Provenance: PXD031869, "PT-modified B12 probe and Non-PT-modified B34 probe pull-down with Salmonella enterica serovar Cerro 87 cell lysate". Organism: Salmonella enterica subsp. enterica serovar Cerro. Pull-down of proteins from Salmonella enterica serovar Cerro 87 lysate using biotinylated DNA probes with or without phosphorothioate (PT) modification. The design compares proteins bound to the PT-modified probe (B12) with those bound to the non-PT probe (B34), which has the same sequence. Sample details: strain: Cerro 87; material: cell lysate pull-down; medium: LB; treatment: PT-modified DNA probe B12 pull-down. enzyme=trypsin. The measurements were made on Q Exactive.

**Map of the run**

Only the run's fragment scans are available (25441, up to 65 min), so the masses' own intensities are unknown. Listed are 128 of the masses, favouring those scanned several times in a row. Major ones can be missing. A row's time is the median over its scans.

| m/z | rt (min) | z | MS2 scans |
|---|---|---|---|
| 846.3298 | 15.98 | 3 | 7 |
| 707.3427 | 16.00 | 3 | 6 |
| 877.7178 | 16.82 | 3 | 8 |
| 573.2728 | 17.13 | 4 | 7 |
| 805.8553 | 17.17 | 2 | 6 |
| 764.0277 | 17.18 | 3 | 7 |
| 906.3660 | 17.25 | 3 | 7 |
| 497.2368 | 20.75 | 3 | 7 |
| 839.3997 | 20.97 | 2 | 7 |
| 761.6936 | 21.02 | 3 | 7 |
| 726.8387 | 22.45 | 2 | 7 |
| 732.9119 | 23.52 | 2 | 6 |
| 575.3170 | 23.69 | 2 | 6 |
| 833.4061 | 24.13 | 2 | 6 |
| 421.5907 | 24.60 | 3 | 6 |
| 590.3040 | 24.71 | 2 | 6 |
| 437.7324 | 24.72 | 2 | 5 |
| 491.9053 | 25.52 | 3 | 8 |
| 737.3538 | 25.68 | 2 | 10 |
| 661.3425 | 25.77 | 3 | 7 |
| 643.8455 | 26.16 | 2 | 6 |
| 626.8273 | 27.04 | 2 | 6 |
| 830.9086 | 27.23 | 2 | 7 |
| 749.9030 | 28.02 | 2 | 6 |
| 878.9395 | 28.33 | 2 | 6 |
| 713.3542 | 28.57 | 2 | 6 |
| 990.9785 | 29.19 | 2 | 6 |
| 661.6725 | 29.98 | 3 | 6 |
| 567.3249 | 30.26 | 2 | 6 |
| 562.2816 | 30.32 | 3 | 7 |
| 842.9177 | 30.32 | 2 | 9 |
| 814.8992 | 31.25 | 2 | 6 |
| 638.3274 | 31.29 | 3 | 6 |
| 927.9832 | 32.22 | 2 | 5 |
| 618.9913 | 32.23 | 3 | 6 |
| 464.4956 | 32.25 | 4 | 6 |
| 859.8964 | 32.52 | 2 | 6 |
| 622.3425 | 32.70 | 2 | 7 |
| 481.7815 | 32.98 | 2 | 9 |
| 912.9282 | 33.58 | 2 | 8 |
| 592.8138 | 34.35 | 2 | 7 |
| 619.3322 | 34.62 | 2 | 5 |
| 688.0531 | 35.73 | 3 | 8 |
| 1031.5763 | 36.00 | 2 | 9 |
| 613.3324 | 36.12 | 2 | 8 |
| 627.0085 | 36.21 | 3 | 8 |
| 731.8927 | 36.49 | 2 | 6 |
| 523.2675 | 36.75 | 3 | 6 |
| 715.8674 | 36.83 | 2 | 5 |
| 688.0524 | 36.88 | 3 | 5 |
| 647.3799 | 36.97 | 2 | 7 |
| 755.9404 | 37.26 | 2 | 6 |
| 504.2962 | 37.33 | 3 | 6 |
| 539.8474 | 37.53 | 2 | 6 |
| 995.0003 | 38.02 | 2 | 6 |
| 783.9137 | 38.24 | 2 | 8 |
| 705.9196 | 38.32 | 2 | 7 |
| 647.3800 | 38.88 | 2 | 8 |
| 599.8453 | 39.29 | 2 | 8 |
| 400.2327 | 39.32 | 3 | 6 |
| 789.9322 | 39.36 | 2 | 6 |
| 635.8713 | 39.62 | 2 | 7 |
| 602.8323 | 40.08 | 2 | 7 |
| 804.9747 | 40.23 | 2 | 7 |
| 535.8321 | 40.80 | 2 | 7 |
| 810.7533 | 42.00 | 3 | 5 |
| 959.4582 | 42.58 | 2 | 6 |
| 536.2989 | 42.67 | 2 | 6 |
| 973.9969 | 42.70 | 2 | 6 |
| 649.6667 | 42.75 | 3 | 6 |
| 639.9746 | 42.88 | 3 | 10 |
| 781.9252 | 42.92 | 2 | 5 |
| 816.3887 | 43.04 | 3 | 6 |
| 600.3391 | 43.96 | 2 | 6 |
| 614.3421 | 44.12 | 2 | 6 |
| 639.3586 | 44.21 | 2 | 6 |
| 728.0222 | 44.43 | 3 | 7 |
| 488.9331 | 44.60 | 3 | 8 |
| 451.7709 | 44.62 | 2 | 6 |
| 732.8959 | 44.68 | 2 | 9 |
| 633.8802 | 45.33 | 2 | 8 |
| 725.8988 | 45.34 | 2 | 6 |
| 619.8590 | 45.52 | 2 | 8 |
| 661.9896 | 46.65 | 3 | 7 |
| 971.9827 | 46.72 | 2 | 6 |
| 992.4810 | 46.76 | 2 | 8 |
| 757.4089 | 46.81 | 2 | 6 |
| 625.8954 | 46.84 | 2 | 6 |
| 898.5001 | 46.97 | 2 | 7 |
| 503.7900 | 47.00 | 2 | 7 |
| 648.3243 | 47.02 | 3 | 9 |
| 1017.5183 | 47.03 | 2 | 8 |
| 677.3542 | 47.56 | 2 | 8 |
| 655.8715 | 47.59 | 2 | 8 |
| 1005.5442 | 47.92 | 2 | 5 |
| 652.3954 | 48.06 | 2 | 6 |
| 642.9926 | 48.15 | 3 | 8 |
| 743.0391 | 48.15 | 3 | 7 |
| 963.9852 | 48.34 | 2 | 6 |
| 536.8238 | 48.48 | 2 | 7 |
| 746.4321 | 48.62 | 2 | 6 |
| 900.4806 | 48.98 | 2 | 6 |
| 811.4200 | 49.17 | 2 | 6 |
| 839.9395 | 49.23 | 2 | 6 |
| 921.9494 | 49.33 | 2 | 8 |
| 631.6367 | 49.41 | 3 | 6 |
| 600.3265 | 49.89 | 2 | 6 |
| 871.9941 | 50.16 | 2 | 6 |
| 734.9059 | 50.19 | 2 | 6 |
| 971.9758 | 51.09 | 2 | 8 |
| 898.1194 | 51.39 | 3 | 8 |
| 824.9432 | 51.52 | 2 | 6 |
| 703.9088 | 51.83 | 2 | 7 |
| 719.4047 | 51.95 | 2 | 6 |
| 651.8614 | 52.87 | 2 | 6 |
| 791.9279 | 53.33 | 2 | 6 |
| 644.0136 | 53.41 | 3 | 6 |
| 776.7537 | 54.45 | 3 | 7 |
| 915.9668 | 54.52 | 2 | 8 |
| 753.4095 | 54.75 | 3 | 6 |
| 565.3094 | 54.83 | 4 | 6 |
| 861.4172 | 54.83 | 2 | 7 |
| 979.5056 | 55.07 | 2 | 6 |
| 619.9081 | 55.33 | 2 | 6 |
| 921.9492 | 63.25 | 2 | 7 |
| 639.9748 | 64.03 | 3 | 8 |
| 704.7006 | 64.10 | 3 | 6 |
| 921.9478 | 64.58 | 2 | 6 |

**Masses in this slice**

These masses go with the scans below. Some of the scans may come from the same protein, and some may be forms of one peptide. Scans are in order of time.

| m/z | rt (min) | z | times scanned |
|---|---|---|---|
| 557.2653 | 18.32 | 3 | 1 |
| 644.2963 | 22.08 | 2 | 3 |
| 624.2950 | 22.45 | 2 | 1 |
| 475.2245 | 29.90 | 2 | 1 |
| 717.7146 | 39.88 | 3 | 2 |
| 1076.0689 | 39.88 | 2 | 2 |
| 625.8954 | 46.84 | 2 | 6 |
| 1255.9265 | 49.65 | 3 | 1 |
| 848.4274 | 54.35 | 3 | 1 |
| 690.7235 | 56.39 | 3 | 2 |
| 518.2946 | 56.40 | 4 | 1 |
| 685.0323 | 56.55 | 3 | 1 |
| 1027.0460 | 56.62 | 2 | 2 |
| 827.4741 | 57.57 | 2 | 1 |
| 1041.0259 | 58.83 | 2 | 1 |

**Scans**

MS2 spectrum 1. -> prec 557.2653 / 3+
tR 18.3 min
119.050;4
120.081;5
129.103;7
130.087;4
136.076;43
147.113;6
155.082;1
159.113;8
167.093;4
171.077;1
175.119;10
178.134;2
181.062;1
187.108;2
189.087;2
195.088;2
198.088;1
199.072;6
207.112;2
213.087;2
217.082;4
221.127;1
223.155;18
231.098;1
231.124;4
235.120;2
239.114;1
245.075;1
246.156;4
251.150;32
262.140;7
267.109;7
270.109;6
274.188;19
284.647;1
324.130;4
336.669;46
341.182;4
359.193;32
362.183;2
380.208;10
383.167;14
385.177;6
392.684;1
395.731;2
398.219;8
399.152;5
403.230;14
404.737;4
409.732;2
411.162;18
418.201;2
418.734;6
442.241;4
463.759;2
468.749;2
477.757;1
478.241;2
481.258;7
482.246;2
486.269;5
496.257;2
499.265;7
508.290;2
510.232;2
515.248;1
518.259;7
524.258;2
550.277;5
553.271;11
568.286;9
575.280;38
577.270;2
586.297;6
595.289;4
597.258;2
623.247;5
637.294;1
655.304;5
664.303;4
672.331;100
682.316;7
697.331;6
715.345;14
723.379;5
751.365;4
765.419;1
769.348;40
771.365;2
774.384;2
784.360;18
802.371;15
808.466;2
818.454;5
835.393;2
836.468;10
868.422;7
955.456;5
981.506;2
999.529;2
Labelled peaks: y1 = 147.113; y2 = 262.140; y3 = 359.193; y4 = 496.257; y5 = 553.271; y6 = 682.316; y7 = 769.348; y7(2+) = 385.177; y8 = 868.422; y9 = 955.456; b2 = 251.150; b3 = 398.219; b4 = 499.265; b5 = 586.297; b6 = 715.345; b7 = 802.371; y1-18 = 129.103; y1-17 = 130.087; y3-18 = 341.182; y4-18 = 478.241; y6-18 = 664.303; y11-18(2+) = 577.270; b3-18 = 380.208; b4-18 = 481.258; b5-18 = 568.286; b5-18(2+) = 284.647; b6-18 = 697.331; b7-18 = 784.360; b7-18(2+) = 392.684; a2 = 223.155; a7 = 774.384; prec(2+) = 835.393; internal-EGH = 324.130; internal-SEGH = 411.162; imm F = 120.081
Top candidate: HLFTSESVSEGHPDK [confident]

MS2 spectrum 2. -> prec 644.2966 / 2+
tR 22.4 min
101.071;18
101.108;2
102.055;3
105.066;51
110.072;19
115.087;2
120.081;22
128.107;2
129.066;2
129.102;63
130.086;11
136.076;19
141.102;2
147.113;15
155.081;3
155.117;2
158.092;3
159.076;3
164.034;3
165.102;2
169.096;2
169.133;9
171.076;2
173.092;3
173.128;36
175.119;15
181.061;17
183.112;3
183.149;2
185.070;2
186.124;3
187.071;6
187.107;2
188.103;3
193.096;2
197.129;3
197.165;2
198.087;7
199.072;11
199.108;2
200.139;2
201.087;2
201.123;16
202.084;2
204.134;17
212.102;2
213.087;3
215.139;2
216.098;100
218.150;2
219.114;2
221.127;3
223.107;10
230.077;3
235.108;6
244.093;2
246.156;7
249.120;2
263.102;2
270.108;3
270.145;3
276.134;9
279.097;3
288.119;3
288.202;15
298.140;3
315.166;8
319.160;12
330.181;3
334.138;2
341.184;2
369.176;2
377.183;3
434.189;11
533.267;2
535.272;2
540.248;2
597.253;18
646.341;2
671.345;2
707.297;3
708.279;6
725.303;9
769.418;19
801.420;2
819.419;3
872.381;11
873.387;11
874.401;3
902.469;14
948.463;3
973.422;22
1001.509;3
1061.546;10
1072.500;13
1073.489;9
Labelled peaks: y1 = 147.113; y2 = 204.134; y3 = 319.160; y4 = 434.189; y5 = 597.253; y6 = 725.303; y7 = 872.381; y8 = 973.422; y9 = 1072.500; b2 = 216.098; b3 = 315.166; y1-18 = 129.102; y1-17 = 130.086; y2-18 = 186.124; y2-17 = 187.107; y6-18 = 707.297; y6-17 = 708.279; b2-18 = 198.087; b2-17 = 199.072; b3-17 = 298.140; a2 = 188.103; internal-TFQ = 377.183; internal-TFQY = 540.248; imm Q = 101.071; imm K = 101.108; imm F = 120.081; imm Y = 136.076; y7 iso1 = 873.387
Top candidate: SQVTFQYDDGK [confident]

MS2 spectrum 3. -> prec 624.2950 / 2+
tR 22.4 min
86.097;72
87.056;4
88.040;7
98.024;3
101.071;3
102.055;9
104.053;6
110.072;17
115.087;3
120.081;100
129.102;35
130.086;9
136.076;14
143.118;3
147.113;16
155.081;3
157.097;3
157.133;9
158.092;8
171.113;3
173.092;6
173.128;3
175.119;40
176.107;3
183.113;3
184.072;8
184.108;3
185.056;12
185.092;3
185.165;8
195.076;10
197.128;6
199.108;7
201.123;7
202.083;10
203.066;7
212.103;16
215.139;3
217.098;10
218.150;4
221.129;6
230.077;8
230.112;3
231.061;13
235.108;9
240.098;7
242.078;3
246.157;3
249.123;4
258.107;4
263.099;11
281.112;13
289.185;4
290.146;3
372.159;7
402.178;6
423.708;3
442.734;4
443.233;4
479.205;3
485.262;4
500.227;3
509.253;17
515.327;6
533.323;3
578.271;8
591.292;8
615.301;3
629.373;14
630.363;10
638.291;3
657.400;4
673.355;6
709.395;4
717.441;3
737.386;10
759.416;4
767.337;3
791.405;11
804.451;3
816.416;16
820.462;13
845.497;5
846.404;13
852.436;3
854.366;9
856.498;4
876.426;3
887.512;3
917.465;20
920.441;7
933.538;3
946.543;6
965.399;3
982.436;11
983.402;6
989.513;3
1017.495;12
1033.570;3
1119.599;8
Labelled peaks: none
Top candidate: no confident match

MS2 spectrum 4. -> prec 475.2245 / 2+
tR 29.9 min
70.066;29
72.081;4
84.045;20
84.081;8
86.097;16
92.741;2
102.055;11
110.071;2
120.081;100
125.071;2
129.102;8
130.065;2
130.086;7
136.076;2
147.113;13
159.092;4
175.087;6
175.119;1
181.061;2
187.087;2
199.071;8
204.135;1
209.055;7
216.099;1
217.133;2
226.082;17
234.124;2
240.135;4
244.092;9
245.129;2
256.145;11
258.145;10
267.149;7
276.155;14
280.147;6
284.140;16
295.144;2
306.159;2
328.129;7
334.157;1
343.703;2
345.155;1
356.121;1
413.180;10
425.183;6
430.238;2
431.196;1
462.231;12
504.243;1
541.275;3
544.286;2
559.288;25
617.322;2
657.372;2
Labelled peaks: y1 = 147.113; y2 = 276.155; y3 = 462.231; y4 = 559.288; y4(2+) = 280.147; b2 = 244.092; y1-18 = 129.102; y1-17 = 130.086; y2-18 = 258.145; y4-18 = 541.275; b2-18 = 226.082; a1 = 102.055; a2 = 216.099; internal-FP-28 = 217.133; internal-FP = 245.129; internal-PW-28 = 256.145; internal-PW = 284.140; internal-PWE = 413.180; imm P = 70.066; imm E-18 = 84.045; imm K-17 = 84.081; imm F = 120.081; imm W = 159.092
Top candidate: ENFPWEK [confident]

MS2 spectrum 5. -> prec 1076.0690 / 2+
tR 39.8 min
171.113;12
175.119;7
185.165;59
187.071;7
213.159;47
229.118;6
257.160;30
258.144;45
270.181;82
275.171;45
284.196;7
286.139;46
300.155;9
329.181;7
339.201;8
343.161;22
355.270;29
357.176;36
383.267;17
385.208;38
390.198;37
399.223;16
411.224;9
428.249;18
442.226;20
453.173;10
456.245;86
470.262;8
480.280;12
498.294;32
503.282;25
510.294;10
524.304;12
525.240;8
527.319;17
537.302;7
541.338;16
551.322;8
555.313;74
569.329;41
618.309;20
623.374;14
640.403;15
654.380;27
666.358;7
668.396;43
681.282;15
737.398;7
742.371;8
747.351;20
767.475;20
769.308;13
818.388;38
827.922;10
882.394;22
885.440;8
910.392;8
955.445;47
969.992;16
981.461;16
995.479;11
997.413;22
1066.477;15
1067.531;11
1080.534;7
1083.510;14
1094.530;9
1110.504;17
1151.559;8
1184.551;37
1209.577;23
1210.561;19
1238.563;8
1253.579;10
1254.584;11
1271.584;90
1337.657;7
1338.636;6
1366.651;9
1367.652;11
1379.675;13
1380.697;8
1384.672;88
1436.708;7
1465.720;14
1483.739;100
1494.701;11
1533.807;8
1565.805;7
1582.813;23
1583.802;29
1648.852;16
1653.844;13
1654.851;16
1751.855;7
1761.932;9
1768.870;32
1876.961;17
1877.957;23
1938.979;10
Labelled peaks: y2 = 275.171; y3 = 390.198; y4 = 503.282; y5 = 618.309; y6 = 747.351; y7 = 818.388; y8 = 955.445; y9 = 1083.510; y10 = 1184.551; y11 = 1271.584; y12 = 1384.672; y13 = 1483.739; y13(2+) = 742.371; y14 = 1582.813; y15 = 1653.844; y16 = 1768.870; y18 = 1938.979; y18(2+) = 969.992; b2 = 213.159; b3 = 270.181; b4 = 383.267; b5 = 498.294; b6 = 569.329; b7 = 668.396; b16 = 1648.852; b17 = 1761.932; b18 = 1876.961; y2-18 = 257.160; y2-17 = 258.144; y9-17 = 1066.477; y11-18 = 1253.579; y12-18 = 1366.651; y12-17 = 1367.652; y13-18 = 1465.720; y16-17 = 1751.855; b5-18 = 480.280; b6-18 = 551.322; a2 = 185.165; a4 = 355.270; a6 = 541.338; a7 = 640.403; internal-GI = 171.113; internal-DA = 187.071; internal-ID = 229.118; internal-GID = 286.139; internal-IDA = 300.155; internal-IDQ = 357.176; internal-VGID = 385.208; internal-IDAV = 399.223; internal-HAED = 453.173; y11-18 iso1 = 1254.584; y15 iso1 = 1654.851; b18 iso1 = 1877.957
Top candidate: IVGIDAVVLSTQHAEDIDQK [confident]

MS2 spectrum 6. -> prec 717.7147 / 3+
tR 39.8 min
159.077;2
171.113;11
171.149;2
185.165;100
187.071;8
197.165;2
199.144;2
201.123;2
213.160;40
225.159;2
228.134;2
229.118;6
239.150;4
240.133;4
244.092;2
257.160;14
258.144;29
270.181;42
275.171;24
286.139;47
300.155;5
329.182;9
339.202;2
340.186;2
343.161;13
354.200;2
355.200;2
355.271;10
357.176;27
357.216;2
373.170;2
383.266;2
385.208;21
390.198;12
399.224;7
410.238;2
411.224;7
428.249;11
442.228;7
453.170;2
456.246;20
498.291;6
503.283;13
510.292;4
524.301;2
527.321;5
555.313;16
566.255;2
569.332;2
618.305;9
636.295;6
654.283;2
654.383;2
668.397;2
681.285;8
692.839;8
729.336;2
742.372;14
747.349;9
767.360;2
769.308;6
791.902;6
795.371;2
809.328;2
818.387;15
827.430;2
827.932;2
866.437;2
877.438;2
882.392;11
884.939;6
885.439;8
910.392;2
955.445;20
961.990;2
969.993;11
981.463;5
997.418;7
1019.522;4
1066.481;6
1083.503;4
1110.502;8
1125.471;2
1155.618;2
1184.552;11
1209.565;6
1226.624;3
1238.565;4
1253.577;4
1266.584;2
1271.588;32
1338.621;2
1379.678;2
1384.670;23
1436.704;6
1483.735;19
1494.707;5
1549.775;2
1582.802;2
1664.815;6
Same neutral mass as scan 5, in a different charge state and at about the same time. Recurring here: scan 5's y9, y10, y11, y12, y13, y13(2+), y14 and y18(2+).
Labelled peaks: y2 = 275.171; y3 = 390.198; y4 = 503.283; y5 = 618.305; y6 = 747.349; y7 = 818.387; y8 = 955.445; y9 = 1083.503; y10 = 1184.552; y11 = 1271.588; y11(2+) = 636.295; y12 = 1384.670; y12(2+) = 692.839; y13 = 1483.735; y13(2+) = 742.372; y14 = 1582.802; y14(2+) = 791.902; y15(2+) = 827.430; y16(2+) = 884.939; y18(2+) = 969.993; y19(2+) = 1019.522; b2 = 213.160; b3 = 270.181; b4 = 383.266; b5 = 498.291; b6 = 569.332; b7 = 668.397; y2-18 = 257.160; y2-17 = 258.144; y3-17 = 373.170; y6-18 = 729.336; y9-17 = 1066.481; y11-18 = 1253.577; a2 = 185.165; a4 = 355.271; internal-DA-28 = 159.077; internal-GI = 171.113; internal-VV-28 = 171.149; internal-DA = 187.071; internal-VV = 199.144; internal-LS = 201.123; internal-ID = 229.118; internal-DQ = 244.092; internal-GID = 286.139; internal-IDA = 300.155; internal-IDQ = 357.176; internal-VGID = 385.208; internal-IDAV = 399.224; internal-HAED = 453.170; y15(2+) iso1 = 827.932; y16(2+) iso1 = 885.439
Top candidate: IVGIDAVVLSTQHAEDIDQK [confident]

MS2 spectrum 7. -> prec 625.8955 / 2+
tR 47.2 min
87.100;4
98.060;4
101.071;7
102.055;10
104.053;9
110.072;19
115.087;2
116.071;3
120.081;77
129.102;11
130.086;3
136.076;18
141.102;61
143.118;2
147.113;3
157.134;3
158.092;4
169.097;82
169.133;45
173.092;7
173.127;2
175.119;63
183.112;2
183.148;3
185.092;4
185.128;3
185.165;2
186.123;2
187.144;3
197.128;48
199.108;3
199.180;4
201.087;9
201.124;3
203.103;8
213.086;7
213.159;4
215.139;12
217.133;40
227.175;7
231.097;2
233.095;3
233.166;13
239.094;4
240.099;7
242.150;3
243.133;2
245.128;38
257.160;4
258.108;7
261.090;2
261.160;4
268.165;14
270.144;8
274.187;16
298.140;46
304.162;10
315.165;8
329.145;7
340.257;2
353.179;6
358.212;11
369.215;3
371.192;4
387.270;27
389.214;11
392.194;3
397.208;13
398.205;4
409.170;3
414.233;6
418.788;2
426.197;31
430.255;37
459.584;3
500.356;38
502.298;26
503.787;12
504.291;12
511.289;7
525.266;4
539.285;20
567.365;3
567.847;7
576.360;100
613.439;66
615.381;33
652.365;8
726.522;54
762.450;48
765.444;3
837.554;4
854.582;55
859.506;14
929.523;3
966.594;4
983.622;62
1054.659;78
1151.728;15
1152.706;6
Labelled peaks: y1 = 175.119; y2 = 274.187; y3 = 387.270; y4 = 500.356; y5 = 613.439; y6 = 726.522; y7 = 854.582; y8 = 983.622; y9 = 1054.659; y10(2+) = 576.360; b2 = 197.128; b3 = 268.165; b4 = 397.208; b5 = 525.266; y1-17 = 158.092; y2-17 = 257.160; y7-17 = 837.554; y8-17 = 966.594; y10-17(2+) = 567.847; a2 = 169.133; a4 = 369.215; internal-PA-28 = 141.102; internal-PA = 169.097; internal-AE-28 = 173.092; internal-LV-28 = 185.165; internal-LI-28 = 199.180; internal-AE = 201.087; internal-LV = 213.159; internal-LI = 227.175; internal-EQ-18 = 240.099; internal-QL = 242.150; internal-EQ = 258.108; internal-PAE = 298.140; internal-AEQ = 329.145; internal-LIL = 340.257; internal-EQL-18 = 353.179; internal-EQL = 371.192; internal-PAEQ = 426.197; internal-PAEQL = 539.285; internal-PAEQLI = 652.365; imm Q = 101.071; imm E = 102.055
Top candidate: VPAEQLILLVR [confident]

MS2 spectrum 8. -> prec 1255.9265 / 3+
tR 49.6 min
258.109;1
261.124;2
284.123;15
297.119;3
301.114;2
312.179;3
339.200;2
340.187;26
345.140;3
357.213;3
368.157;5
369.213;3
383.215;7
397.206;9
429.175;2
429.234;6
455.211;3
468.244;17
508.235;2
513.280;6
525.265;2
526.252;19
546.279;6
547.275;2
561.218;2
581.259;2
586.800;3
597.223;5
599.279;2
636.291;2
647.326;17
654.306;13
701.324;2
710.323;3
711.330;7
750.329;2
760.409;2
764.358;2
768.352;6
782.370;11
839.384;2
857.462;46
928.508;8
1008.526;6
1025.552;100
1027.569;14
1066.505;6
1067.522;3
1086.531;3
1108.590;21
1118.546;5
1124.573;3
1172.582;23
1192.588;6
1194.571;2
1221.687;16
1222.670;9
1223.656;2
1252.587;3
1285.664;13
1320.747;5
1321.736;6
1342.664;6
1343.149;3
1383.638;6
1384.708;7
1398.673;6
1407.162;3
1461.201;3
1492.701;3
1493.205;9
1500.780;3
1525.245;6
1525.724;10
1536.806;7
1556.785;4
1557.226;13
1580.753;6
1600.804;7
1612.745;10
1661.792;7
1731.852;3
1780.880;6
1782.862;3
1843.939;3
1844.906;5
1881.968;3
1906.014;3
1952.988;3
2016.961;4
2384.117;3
Labelled peaks: y2 = 312.179; y3 = 383.215; y4 = 546.279; y5 = 647.326; y6 = 760.409; y7 = 857.462; y7(2+) = 429.234; y8 = 928.508; y9 = 1025.552; y9(2+) = 513.280; y10 = 1172.582; y10(2+) = 586.800; y11 = 1285.664; y14 = 1600.804; y20(2+) = 1118.546; y24(2+) = 1342.664; y27(2+) = 1492.701; b3 = 284.123; b4 = 397.206; b5 = 526.252; b6 = 654.306; b7 = 711.330; b8 = 782.370; b9 = 839.384; b13 = 1252.587; b14 = 1383.638; y9-17 = 1008.526; y10-64 = 1108.590; y12-64 = 1320.747; b5-18 = 508.235; b6-18 = 636.291; b8-18 = 764.358; a4 = 369.213; internal-EQ = 258.109; internal-LM[Oxidation] = 261.124; internal-GDQ = 301.114; internal-PLE = 340.187; internal-TNE = 345.140; internal-DPLE = 455.211; internal-PLEQ = 468.244; internal-PLEQG = 525.265
Top candidate: ADPLEQGAGDQGLMFGYATNETDVLM[Oxidation]PAPITYAHR [confident]

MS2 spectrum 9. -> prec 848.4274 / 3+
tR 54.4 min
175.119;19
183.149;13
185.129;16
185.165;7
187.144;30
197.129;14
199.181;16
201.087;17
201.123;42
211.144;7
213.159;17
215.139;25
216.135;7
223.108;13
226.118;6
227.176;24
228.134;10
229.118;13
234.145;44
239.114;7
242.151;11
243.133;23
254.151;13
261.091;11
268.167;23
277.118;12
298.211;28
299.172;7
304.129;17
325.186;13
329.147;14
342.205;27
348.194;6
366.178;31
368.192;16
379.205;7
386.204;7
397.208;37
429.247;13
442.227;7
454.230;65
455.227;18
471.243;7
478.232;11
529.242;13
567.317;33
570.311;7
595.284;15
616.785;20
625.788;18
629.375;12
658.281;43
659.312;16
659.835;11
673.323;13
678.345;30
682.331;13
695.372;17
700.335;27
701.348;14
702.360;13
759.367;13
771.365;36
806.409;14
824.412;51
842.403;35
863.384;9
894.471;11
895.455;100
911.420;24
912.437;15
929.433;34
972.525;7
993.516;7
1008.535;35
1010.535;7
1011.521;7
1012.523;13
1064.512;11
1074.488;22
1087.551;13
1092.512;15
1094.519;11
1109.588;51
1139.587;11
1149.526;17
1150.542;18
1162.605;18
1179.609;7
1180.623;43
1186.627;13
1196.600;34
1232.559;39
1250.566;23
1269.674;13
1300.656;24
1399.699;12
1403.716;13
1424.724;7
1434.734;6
Labelled peaks: y2 = 234.145; y3 = 397.208; y4 = 454.230; y5 = 567.317; y6 = 695.372; y6(2+) = 348.194; y7 = 824.412; y8 = 895.455; y9 = 1008.535; y10 = 1109.588; y11 = 1180.623; b2 = 229.118; b3 = 366.178; b4 = 529.242; b5 = 658.281; b6 = 771.365; b7 = 842.403; b8 = 929.433; b9 = 1092.512; b10 = 1149.526; b11 = 1250.566; b11(2+) = 625.788; b12(2+) = 682.331; y2-18 = 216.135; y3-18 = 379.205; y6-17 = 678.345; y7-18 = 806.409; y11-18 = 1162.605; y14-17 = 1434.734; b8-18 = 911.420; b9-18 = 1074.488; b11-18 = 1232.559; b11-18(2+) = 616.785; b12-18(2+) = 673.323; b14-18(2+) = 759.367; a2 = 201.123; a9 = 1064.512; internal-IA = 185.129; internal-TL-28 = 187.144; internal-TL-18 = 197.129; internal-AE = 201.087; internal-TL = 215.139; internal-QL = 242.151; internal-EI = 243.133; internal-QLG = 299.172; internal-AEQ = 329.147; internal-LAEQ = 442.227
Top candidate: VEHYEIASYGTLATLAEQLGYSK [confident]

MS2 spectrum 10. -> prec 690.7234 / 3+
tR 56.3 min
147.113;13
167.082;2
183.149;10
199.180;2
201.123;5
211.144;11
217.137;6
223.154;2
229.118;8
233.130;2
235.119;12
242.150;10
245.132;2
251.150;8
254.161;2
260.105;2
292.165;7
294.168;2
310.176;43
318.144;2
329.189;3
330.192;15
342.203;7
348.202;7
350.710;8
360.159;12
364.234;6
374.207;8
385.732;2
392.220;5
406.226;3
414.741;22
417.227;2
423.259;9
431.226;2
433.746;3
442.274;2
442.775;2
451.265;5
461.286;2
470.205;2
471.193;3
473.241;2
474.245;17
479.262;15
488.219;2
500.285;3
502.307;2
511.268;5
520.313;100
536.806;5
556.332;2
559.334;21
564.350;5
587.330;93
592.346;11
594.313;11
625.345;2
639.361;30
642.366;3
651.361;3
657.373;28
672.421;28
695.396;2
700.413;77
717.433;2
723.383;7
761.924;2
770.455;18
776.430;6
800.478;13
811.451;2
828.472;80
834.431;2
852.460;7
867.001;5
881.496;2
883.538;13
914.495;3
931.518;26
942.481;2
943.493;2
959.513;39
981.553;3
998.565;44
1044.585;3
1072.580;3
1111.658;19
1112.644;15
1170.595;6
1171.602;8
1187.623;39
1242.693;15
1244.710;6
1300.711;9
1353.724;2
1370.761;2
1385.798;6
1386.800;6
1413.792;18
Labelled peaks: y1 = 147.113; y2 = 310.176; y3 = 423.259; y4 = 520.313; y5 = 657.373; y5(2+) = 329.189; y6 = 770.455; y6(2+) = 385.732; y7 = 883.538; y7(2+) = 442.274; y8 = 998.565; y9 = 1111.658; y9(2+) = 556.332; y10 = 1242.693; y11 = 1370.761; b2 = 254.161; b3 = 417.227; b4 = 474.245; b5 = 587.330; b5(2+) = 294.168; b6 = 700.413; b6(2+) = 350.710; b7 = 828.472; b7(2+) = 414.741; b8 = 959.513; b9(2+) = 536.806; b10 = 1187.623; b10(2+) = 594.313; b11 = 1300.711; b12 = 1413.792; y2-18 = 292.165; y11-17 = 1353.724; b7-17 = 811.451; b8-17 = 942.481; b10-17 = 1170.595; a5 = 559.334; a6 = 672.421; a7 = 800.478; a8 = 931.518; a12 = 1385.798; internal-PI-28 = 183.149; internal-LD-28 = 201.123; internal-PI = 211.144; internal-ML-28 = 217.137; internal-LH-28 = 223.154; internal-LD = 229.118; internal-HP = 235.119; internal-IQ = 242.150; internal-ML = 245.132; internal-LH = 251.150; internal-QM = 260.105; internal-PYG = 318.144; internal-LDL = 342.203; internal-LHP = 348.202; internal-MLD = 360.159; internal-LLH = 364.234; internal-PIY = 374.207; internal-PYGL = 431.226; internal-LLHP = 461.286; internal-MLDL = 473.241; internal-DLLH = 479.262; internal-QMLD = 488.219; internal-HPIY = 511.268; y7(2+) iso1 = 442.775; b8-17 iso1 = 943.493; b10-17 iso1 = 1171.602; a12 iso1 = 1386.800
Top candidate: RPYGLIQMLDLLHPIYK [confident]

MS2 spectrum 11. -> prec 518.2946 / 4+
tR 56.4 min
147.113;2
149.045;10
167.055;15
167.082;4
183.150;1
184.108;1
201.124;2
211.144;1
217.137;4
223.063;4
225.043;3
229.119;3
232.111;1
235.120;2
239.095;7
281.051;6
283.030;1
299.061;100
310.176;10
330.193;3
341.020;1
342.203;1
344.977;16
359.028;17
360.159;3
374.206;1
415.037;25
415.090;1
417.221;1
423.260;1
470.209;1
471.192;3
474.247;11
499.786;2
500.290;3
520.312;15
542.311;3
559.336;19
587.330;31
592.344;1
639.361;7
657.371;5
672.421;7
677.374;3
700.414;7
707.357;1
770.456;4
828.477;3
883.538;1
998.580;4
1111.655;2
Same neutral mass as scan 10, at another charge and at about the same time. The peaks in common include that scan's y1, y2, y3, y4, y5, y6, y7 and y9.
Labelled peaks: y1 = 147.113; y2 = 310.176; y3 = 423.260; y4 = 520.312; y5 = 657.371; y6 = 770.456; y7 = 883.538; y8(2+) = 499.786; y9 = 1111.655; b3 = 417.221; b4 = 474.247; b5 = 587.330; b6 = 700.414; b7 = 828.477; a5 = 559.336; a6 = 672.421; internal-LDL = 342.203; internal-MLD = 360.159; internal-PIY = 374.206
Top candidate: RPYGLIQMLDLLHPIYK [confident]

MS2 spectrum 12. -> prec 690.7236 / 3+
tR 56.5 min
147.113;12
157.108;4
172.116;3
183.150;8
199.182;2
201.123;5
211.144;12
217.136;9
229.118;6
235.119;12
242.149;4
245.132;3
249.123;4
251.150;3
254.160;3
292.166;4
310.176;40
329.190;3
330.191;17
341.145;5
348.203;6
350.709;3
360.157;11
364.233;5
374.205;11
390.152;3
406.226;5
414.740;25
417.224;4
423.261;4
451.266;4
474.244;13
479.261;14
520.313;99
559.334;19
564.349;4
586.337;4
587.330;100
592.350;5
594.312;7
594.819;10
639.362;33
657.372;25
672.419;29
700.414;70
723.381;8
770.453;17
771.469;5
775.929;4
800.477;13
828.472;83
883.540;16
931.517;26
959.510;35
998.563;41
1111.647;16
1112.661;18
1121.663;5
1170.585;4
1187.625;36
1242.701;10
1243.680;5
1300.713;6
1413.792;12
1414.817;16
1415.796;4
Same neutral mass as scan 11, at another charge and at about the same time. The peaks in common include that scan's y1, y2, y3, y4, y5, y6, y7 and y9.
Labelled peaks: y1 = 147.113; y2 = 310.176; y3 = 423.261; y4 = 520.313; y5 = 657.372; y5(2+) = 329.190; y6 = 770.453; y7 = 883.540; y8 = 998.563; y9 = 1111.647; y10 = 1242.701; b2 = 254.160; b3 = 417.224; b4 = 474.244; b5 = 587.330; b6 = 700.414; b6(2+) = 350.709; b7 = 828.472; b7(2+) = 414.740; b8 = 959.510; b10 = 1187.625; b10(2+) = 594.312; b11 = 1300.713; b12 = 1413.792; b13(2+) = 775.929; y2-18 = 292.166; a5 = 559.334; a6 = 672.419; a7 = 800.477; a8 = 931.517; internal-PI-28 = 183.150; internal-LD-28 = 201.123; internal-PI = 211.144; internal-ML-28 = 217.136; internal-LD = 229.118; internal-HP = 235.119; internal-IQ = 242.149; internal-ML = 245.132; internal-LH = 251.150; internal-LHP = 348.203; internal-MLD = 360.157; internal-LLH = 364.233; internal-PIY = 374.205; internal-DLLH = 479.261; b10(2+) iso1 = 594.819
Top candidate: RPYGLIQMLDLLHPIYK [confident]

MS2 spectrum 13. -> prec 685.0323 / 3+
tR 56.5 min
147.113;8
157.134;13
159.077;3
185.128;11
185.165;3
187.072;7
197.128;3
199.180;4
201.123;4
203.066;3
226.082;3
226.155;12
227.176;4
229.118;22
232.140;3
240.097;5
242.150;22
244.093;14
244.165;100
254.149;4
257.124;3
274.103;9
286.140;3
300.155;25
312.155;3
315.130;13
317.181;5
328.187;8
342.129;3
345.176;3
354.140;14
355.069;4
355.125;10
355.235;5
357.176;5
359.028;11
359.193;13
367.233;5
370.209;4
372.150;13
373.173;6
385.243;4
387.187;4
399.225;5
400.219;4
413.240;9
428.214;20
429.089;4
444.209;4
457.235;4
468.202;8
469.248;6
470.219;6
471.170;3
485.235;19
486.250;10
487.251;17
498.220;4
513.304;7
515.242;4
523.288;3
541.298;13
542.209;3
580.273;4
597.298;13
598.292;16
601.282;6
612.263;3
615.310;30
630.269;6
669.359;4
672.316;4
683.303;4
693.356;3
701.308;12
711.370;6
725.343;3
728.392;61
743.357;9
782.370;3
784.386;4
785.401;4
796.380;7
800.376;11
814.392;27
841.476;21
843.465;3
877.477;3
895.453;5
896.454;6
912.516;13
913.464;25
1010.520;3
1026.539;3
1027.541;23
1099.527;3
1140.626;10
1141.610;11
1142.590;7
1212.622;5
Labelled peaks: y1 = 147.113; y2 = 244.165; y3 = 359.193; y4 = 487.251; y5 = 615.310; y6 = 728.392; y7 = 841.476; y8 = 912.516; y9 = 1027.541; y10 = 1140.626; y16(2+) = 877.477; b2 = 185.128; b3 = 300.155; b4 = 428.214; b5 = 541.298; b7 = 743.357; b8 = 814.392; b9 = 913.464; b10 = 1026.539; b12 = 1212.622; y2-18 = 226.155; y5-18 = 597.298; y6-17 = 711.370; y9-17 = 1010.520; b5-18 = 523.288; b7-18 = 725.343; b8-18 = 796.380; b9-18 = 895.453; a2 = 157.134; a4 = 400.219; a5 = 513.304; internal-AD-28 = 159.077; internal-AD = 187.072; internal-IL-28 = 199.180; internal-IS = 201.123; internal-SD = 203.066; internal-IL = 227.176; internal-LD = 229.118; internal-QI = 242.150; internal-DQ = 244.093; internal-QQ = 257.124; internal-SDA = 274.103; internal-DAV = 286.140; internal-ADQ = 315.130; internal-VLD = 328.187; internal-ILQ = 355.235; internal-DQI = 357.176; internal-LQQ = 370.209; internal-QQD = 372.150; internal-SDAV = 373.173; internal-ISDA = 387.187; internal-DAVL = 399.225; internal-LDAI = 413.240; internal-DQIS = 444.209; internal-LQQD = 485.235; b9-18 iso1 = 896.454
Top candidate: IADQISDAVLDAILQQDPK [confident]

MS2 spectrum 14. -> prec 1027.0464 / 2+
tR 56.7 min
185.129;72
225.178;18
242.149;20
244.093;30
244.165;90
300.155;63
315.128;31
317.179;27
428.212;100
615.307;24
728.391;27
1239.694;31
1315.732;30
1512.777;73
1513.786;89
The same neutral mass as scan 13, in a different charge state and at about the same time. Shared peaks include scan 13's b2, b3, b4, y2, y5 and y6.
Labelled peaks: y2 = 244.165; y5 = 615.307; y6 = 728.391; y11 = 1239.694; y14 = 1512.777; b2 = 185.129; b3 = 300.155; b4 = 428.212; internal-QI = 242.149; internal-DQ = 244.093; internal-ADQ = 315.128; y14 iso1 = 1513.786
Top candidate: IADQISDAVLDAILQQDPK [fairly confident]

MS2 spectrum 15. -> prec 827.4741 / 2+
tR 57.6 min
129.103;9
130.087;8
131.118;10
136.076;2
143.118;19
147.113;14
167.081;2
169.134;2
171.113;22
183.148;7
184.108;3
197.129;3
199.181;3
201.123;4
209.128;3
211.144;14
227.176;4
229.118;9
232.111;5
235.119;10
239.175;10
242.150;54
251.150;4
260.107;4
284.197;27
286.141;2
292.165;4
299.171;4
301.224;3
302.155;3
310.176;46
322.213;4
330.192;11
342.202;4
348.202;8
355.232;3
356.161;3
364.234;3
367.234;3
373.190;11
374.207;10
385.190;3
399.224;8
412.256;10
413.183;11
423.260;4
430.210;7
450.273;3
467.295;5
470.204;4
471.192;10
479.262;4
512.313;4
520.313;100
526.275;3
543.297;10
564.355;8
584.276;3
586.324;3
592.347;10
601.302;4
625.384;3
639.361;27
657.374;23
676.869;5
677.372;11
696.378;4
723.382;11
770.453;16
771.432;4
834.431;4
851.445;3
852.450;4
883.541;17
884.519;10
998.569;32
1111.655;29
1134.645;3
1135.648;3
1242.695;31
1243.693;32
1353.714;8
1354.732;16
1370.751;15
Compared with scan 10, the neutral mass is about 416.21 Da lighter. Shared peaks include that scan's y4, y5, y6, y7, y8, y9, y10 and y11. Moved by the same mass: that scan's b5 to 171.113 (b2 here), b6 to 284.197 (b3 here), b7 to 412.256 (b4 here), b8 to 543.297 (b5 here).
Labelled peaks: y1 = 147.113; y2 = 310.176; y3 = 423.260; y4 = 520.313; y5 = 657.374; y6 = 770.453; y7 = 883.541; y8 = 998.569; y9 = 1111.655; y10 = 1242.695; y11 = 1370.751; b2 = 171.113; b3 = 284.197; b4 = 412.256; b5 = 543.297; b10 = 1134.645; y1-18 = 129.103; y1-17 = 130.087; y2-18 = 292.165; y11-17 = 1353.714; y11-18(2+) = 676.869; y11-17(2+) = 677.372; b5-17 = 526.275; a2 = 143.118; internal-PI-28 = 183.148; internal-LI-28 = 199.181; internal-LD-28 = 201.123; internal-PI = 211.144; internal-LI = 227.176; internal-LD = 229.118; internal-QM-28 = 232.111; internal-HP = 235.119; internal-IQ = 242.150; internal-LH = 251.150; internal-QM = 260.107; internal-LDL = 342.202; internal-LHP = 348.202; internal-LIQ = 355.232; internal-LLH = 364.234; internal-IQM = 373.190; internal-PIY = 374.207; internal-DLLH = 479.262; imm Y = 136.076; b10 iso1 = 1135.648; y10 iso1 = 1243.693
Top candidate: GLIQMLDLLHPIYK [confident]

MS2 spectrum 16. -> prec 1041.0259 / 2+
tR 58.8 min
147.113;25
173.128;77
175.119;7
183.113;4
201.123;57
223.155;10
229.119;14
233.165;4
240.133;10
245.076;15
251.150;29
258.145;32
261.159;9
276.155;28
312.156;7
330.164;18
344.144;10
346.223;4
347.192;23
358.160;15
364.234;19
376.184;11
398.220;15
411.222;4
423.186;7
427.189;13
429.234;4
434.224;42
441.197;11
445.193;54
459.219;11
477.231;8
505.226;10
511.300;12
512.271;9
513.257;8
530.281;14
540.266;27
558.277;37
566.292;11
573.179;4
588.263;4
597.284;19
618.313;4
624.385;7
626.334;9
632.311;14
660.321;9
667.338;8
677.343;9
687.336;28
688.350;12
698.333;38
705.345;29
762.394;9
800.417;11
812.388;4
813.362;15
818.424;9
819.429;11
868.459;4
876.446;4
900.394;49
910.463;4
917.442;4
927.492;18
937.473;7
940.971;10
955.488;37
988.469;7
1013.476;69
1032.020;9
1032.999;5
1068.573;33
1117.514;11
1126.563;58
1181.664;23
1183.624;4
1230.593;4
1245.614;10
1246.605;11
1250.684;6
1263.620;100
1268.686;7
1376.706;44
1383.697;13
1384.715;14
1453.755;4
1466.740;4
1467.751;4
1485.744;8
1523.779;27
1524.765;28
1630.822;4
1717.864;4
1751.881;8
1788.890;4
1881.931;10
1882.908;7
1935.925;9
Labelled peaks: y1 = 147.113; y2 = 276.155; y3 = 347.192; y4 = 434.224; y5 = 597.284; y6 = 698.333; y7 = 813.362; y8 = 900.394; y9 = 1013.476; y10 = 1126.563; y11 = 1263.620; y11(2+) = 632.311; y12 = 1376.706; y13 = 1523.779; y13(2+) = 762.394; y15 = 1751.881; y15(2+) = 876.446; y16(2+) = 940.971; b2 = 201.123; b3 = 330.164; b4 = 445.193; b5 = 558.277; b6 = 705.345; b7 = 818.424; b8 = 955.488; b9 = 1068.573; b10 = 1181.664; b11 = 1268.686; y2-18 = 258.145; y11-18 = 1245.614; y11-17 = 1246.605; b2-18 = 183.113; b3-18 = 312.156; b5-18 = 540.266; b6-18 = 687.336; b7-18 = 800.417; b8-18 = 937.473; b11-18 = 1250.684; b13-18 = 1466.740; a2 = 173.128; a5 = 530.281; a8 = 927.492; prec-18(2+) = 1032.020; internal-IH-28 = 223.155; internal-VE = 229.119; internal-LF-28 = 233.165; internal-ED = 245.076; internal-IH = 251.150; internal-LF = 261.159; internal-VED = 344.144; internal-EDL = 358.160; internal-IHL = 364.234; internal-DLF = 376.184; internal-FIH = 398.220; internal-TYSA = 423.186; internal-LLSD = 429.234; internal-EDLF = 505.226; internal-LFIH = 511.300; b13-18 iso1 = 1467.751
Top candidate: TVEDLFIHLLSDTYSAEK [confident]

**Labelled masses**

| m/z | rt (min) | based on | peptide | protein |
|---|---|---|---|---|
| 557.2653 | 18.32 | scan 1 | HLFTSESVSEGHPDK | metK |
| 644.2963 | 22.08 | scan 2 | SQVTFQYDDGK | metK |
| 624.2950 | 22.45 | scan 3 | unknown | - |
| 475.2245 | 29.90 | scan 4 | ENFPWEK | metK |
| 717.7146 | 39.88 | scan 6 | IVGIDAVVLSTQHAEDIDQK | metK |
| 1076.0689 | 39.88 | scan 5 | IVGIDAVVLSTQHAEDIDQK | metK |
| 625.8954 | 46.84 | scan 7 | VPAEQLILLVR | metK |
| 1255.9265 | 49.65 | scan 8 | ADPLEQGAGDQGLMFGYATNETDVLM[Oxidation]PAPITYAHR | metK |
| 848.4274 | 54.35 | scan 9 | VEHYEIASYGTLATLAEQLGYSK | Ferritin-like domain-containing protein (A0A2T9QFC8) |
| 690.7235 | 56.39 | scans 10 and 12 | RPYGLIQMLDLLHPIYK | metK |
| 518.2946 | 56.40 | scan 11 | RPYGLIQMLDLLHPIYK | metK |
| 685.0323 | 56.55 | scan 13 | IADQISDAVLDAILQQDPK | metK |
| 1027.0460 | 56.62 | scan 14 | IADQISDAVLDAILQQDPK | metK |
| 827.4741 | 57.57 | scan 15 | GLIQMLDLLHPIYK | metK |
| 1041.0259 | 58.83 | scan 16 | TVEDLFIHLLSDTYSAEK | Ferritin-like domain-containing protein (A0A2T9QFC8) |

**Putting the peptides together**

- Scans 1, 2, 4, 5, 6, 7, 8, 10, 11, 12, 13, 14 and 15: 9 peptides of S-adenosylmethionine synthase (metK, P66764). These scans cover residues 4-37, 110-144, 167-197, 321-331, 337-353 and 364-370 of its 384 residues.
- Scans 9 and 16: 2 peptides of Ferritin-like domain-containing protein (A6E75_14835, A0A2T9QFC8). These scans cover residues 5-22 and 109-131 of its 167 residues.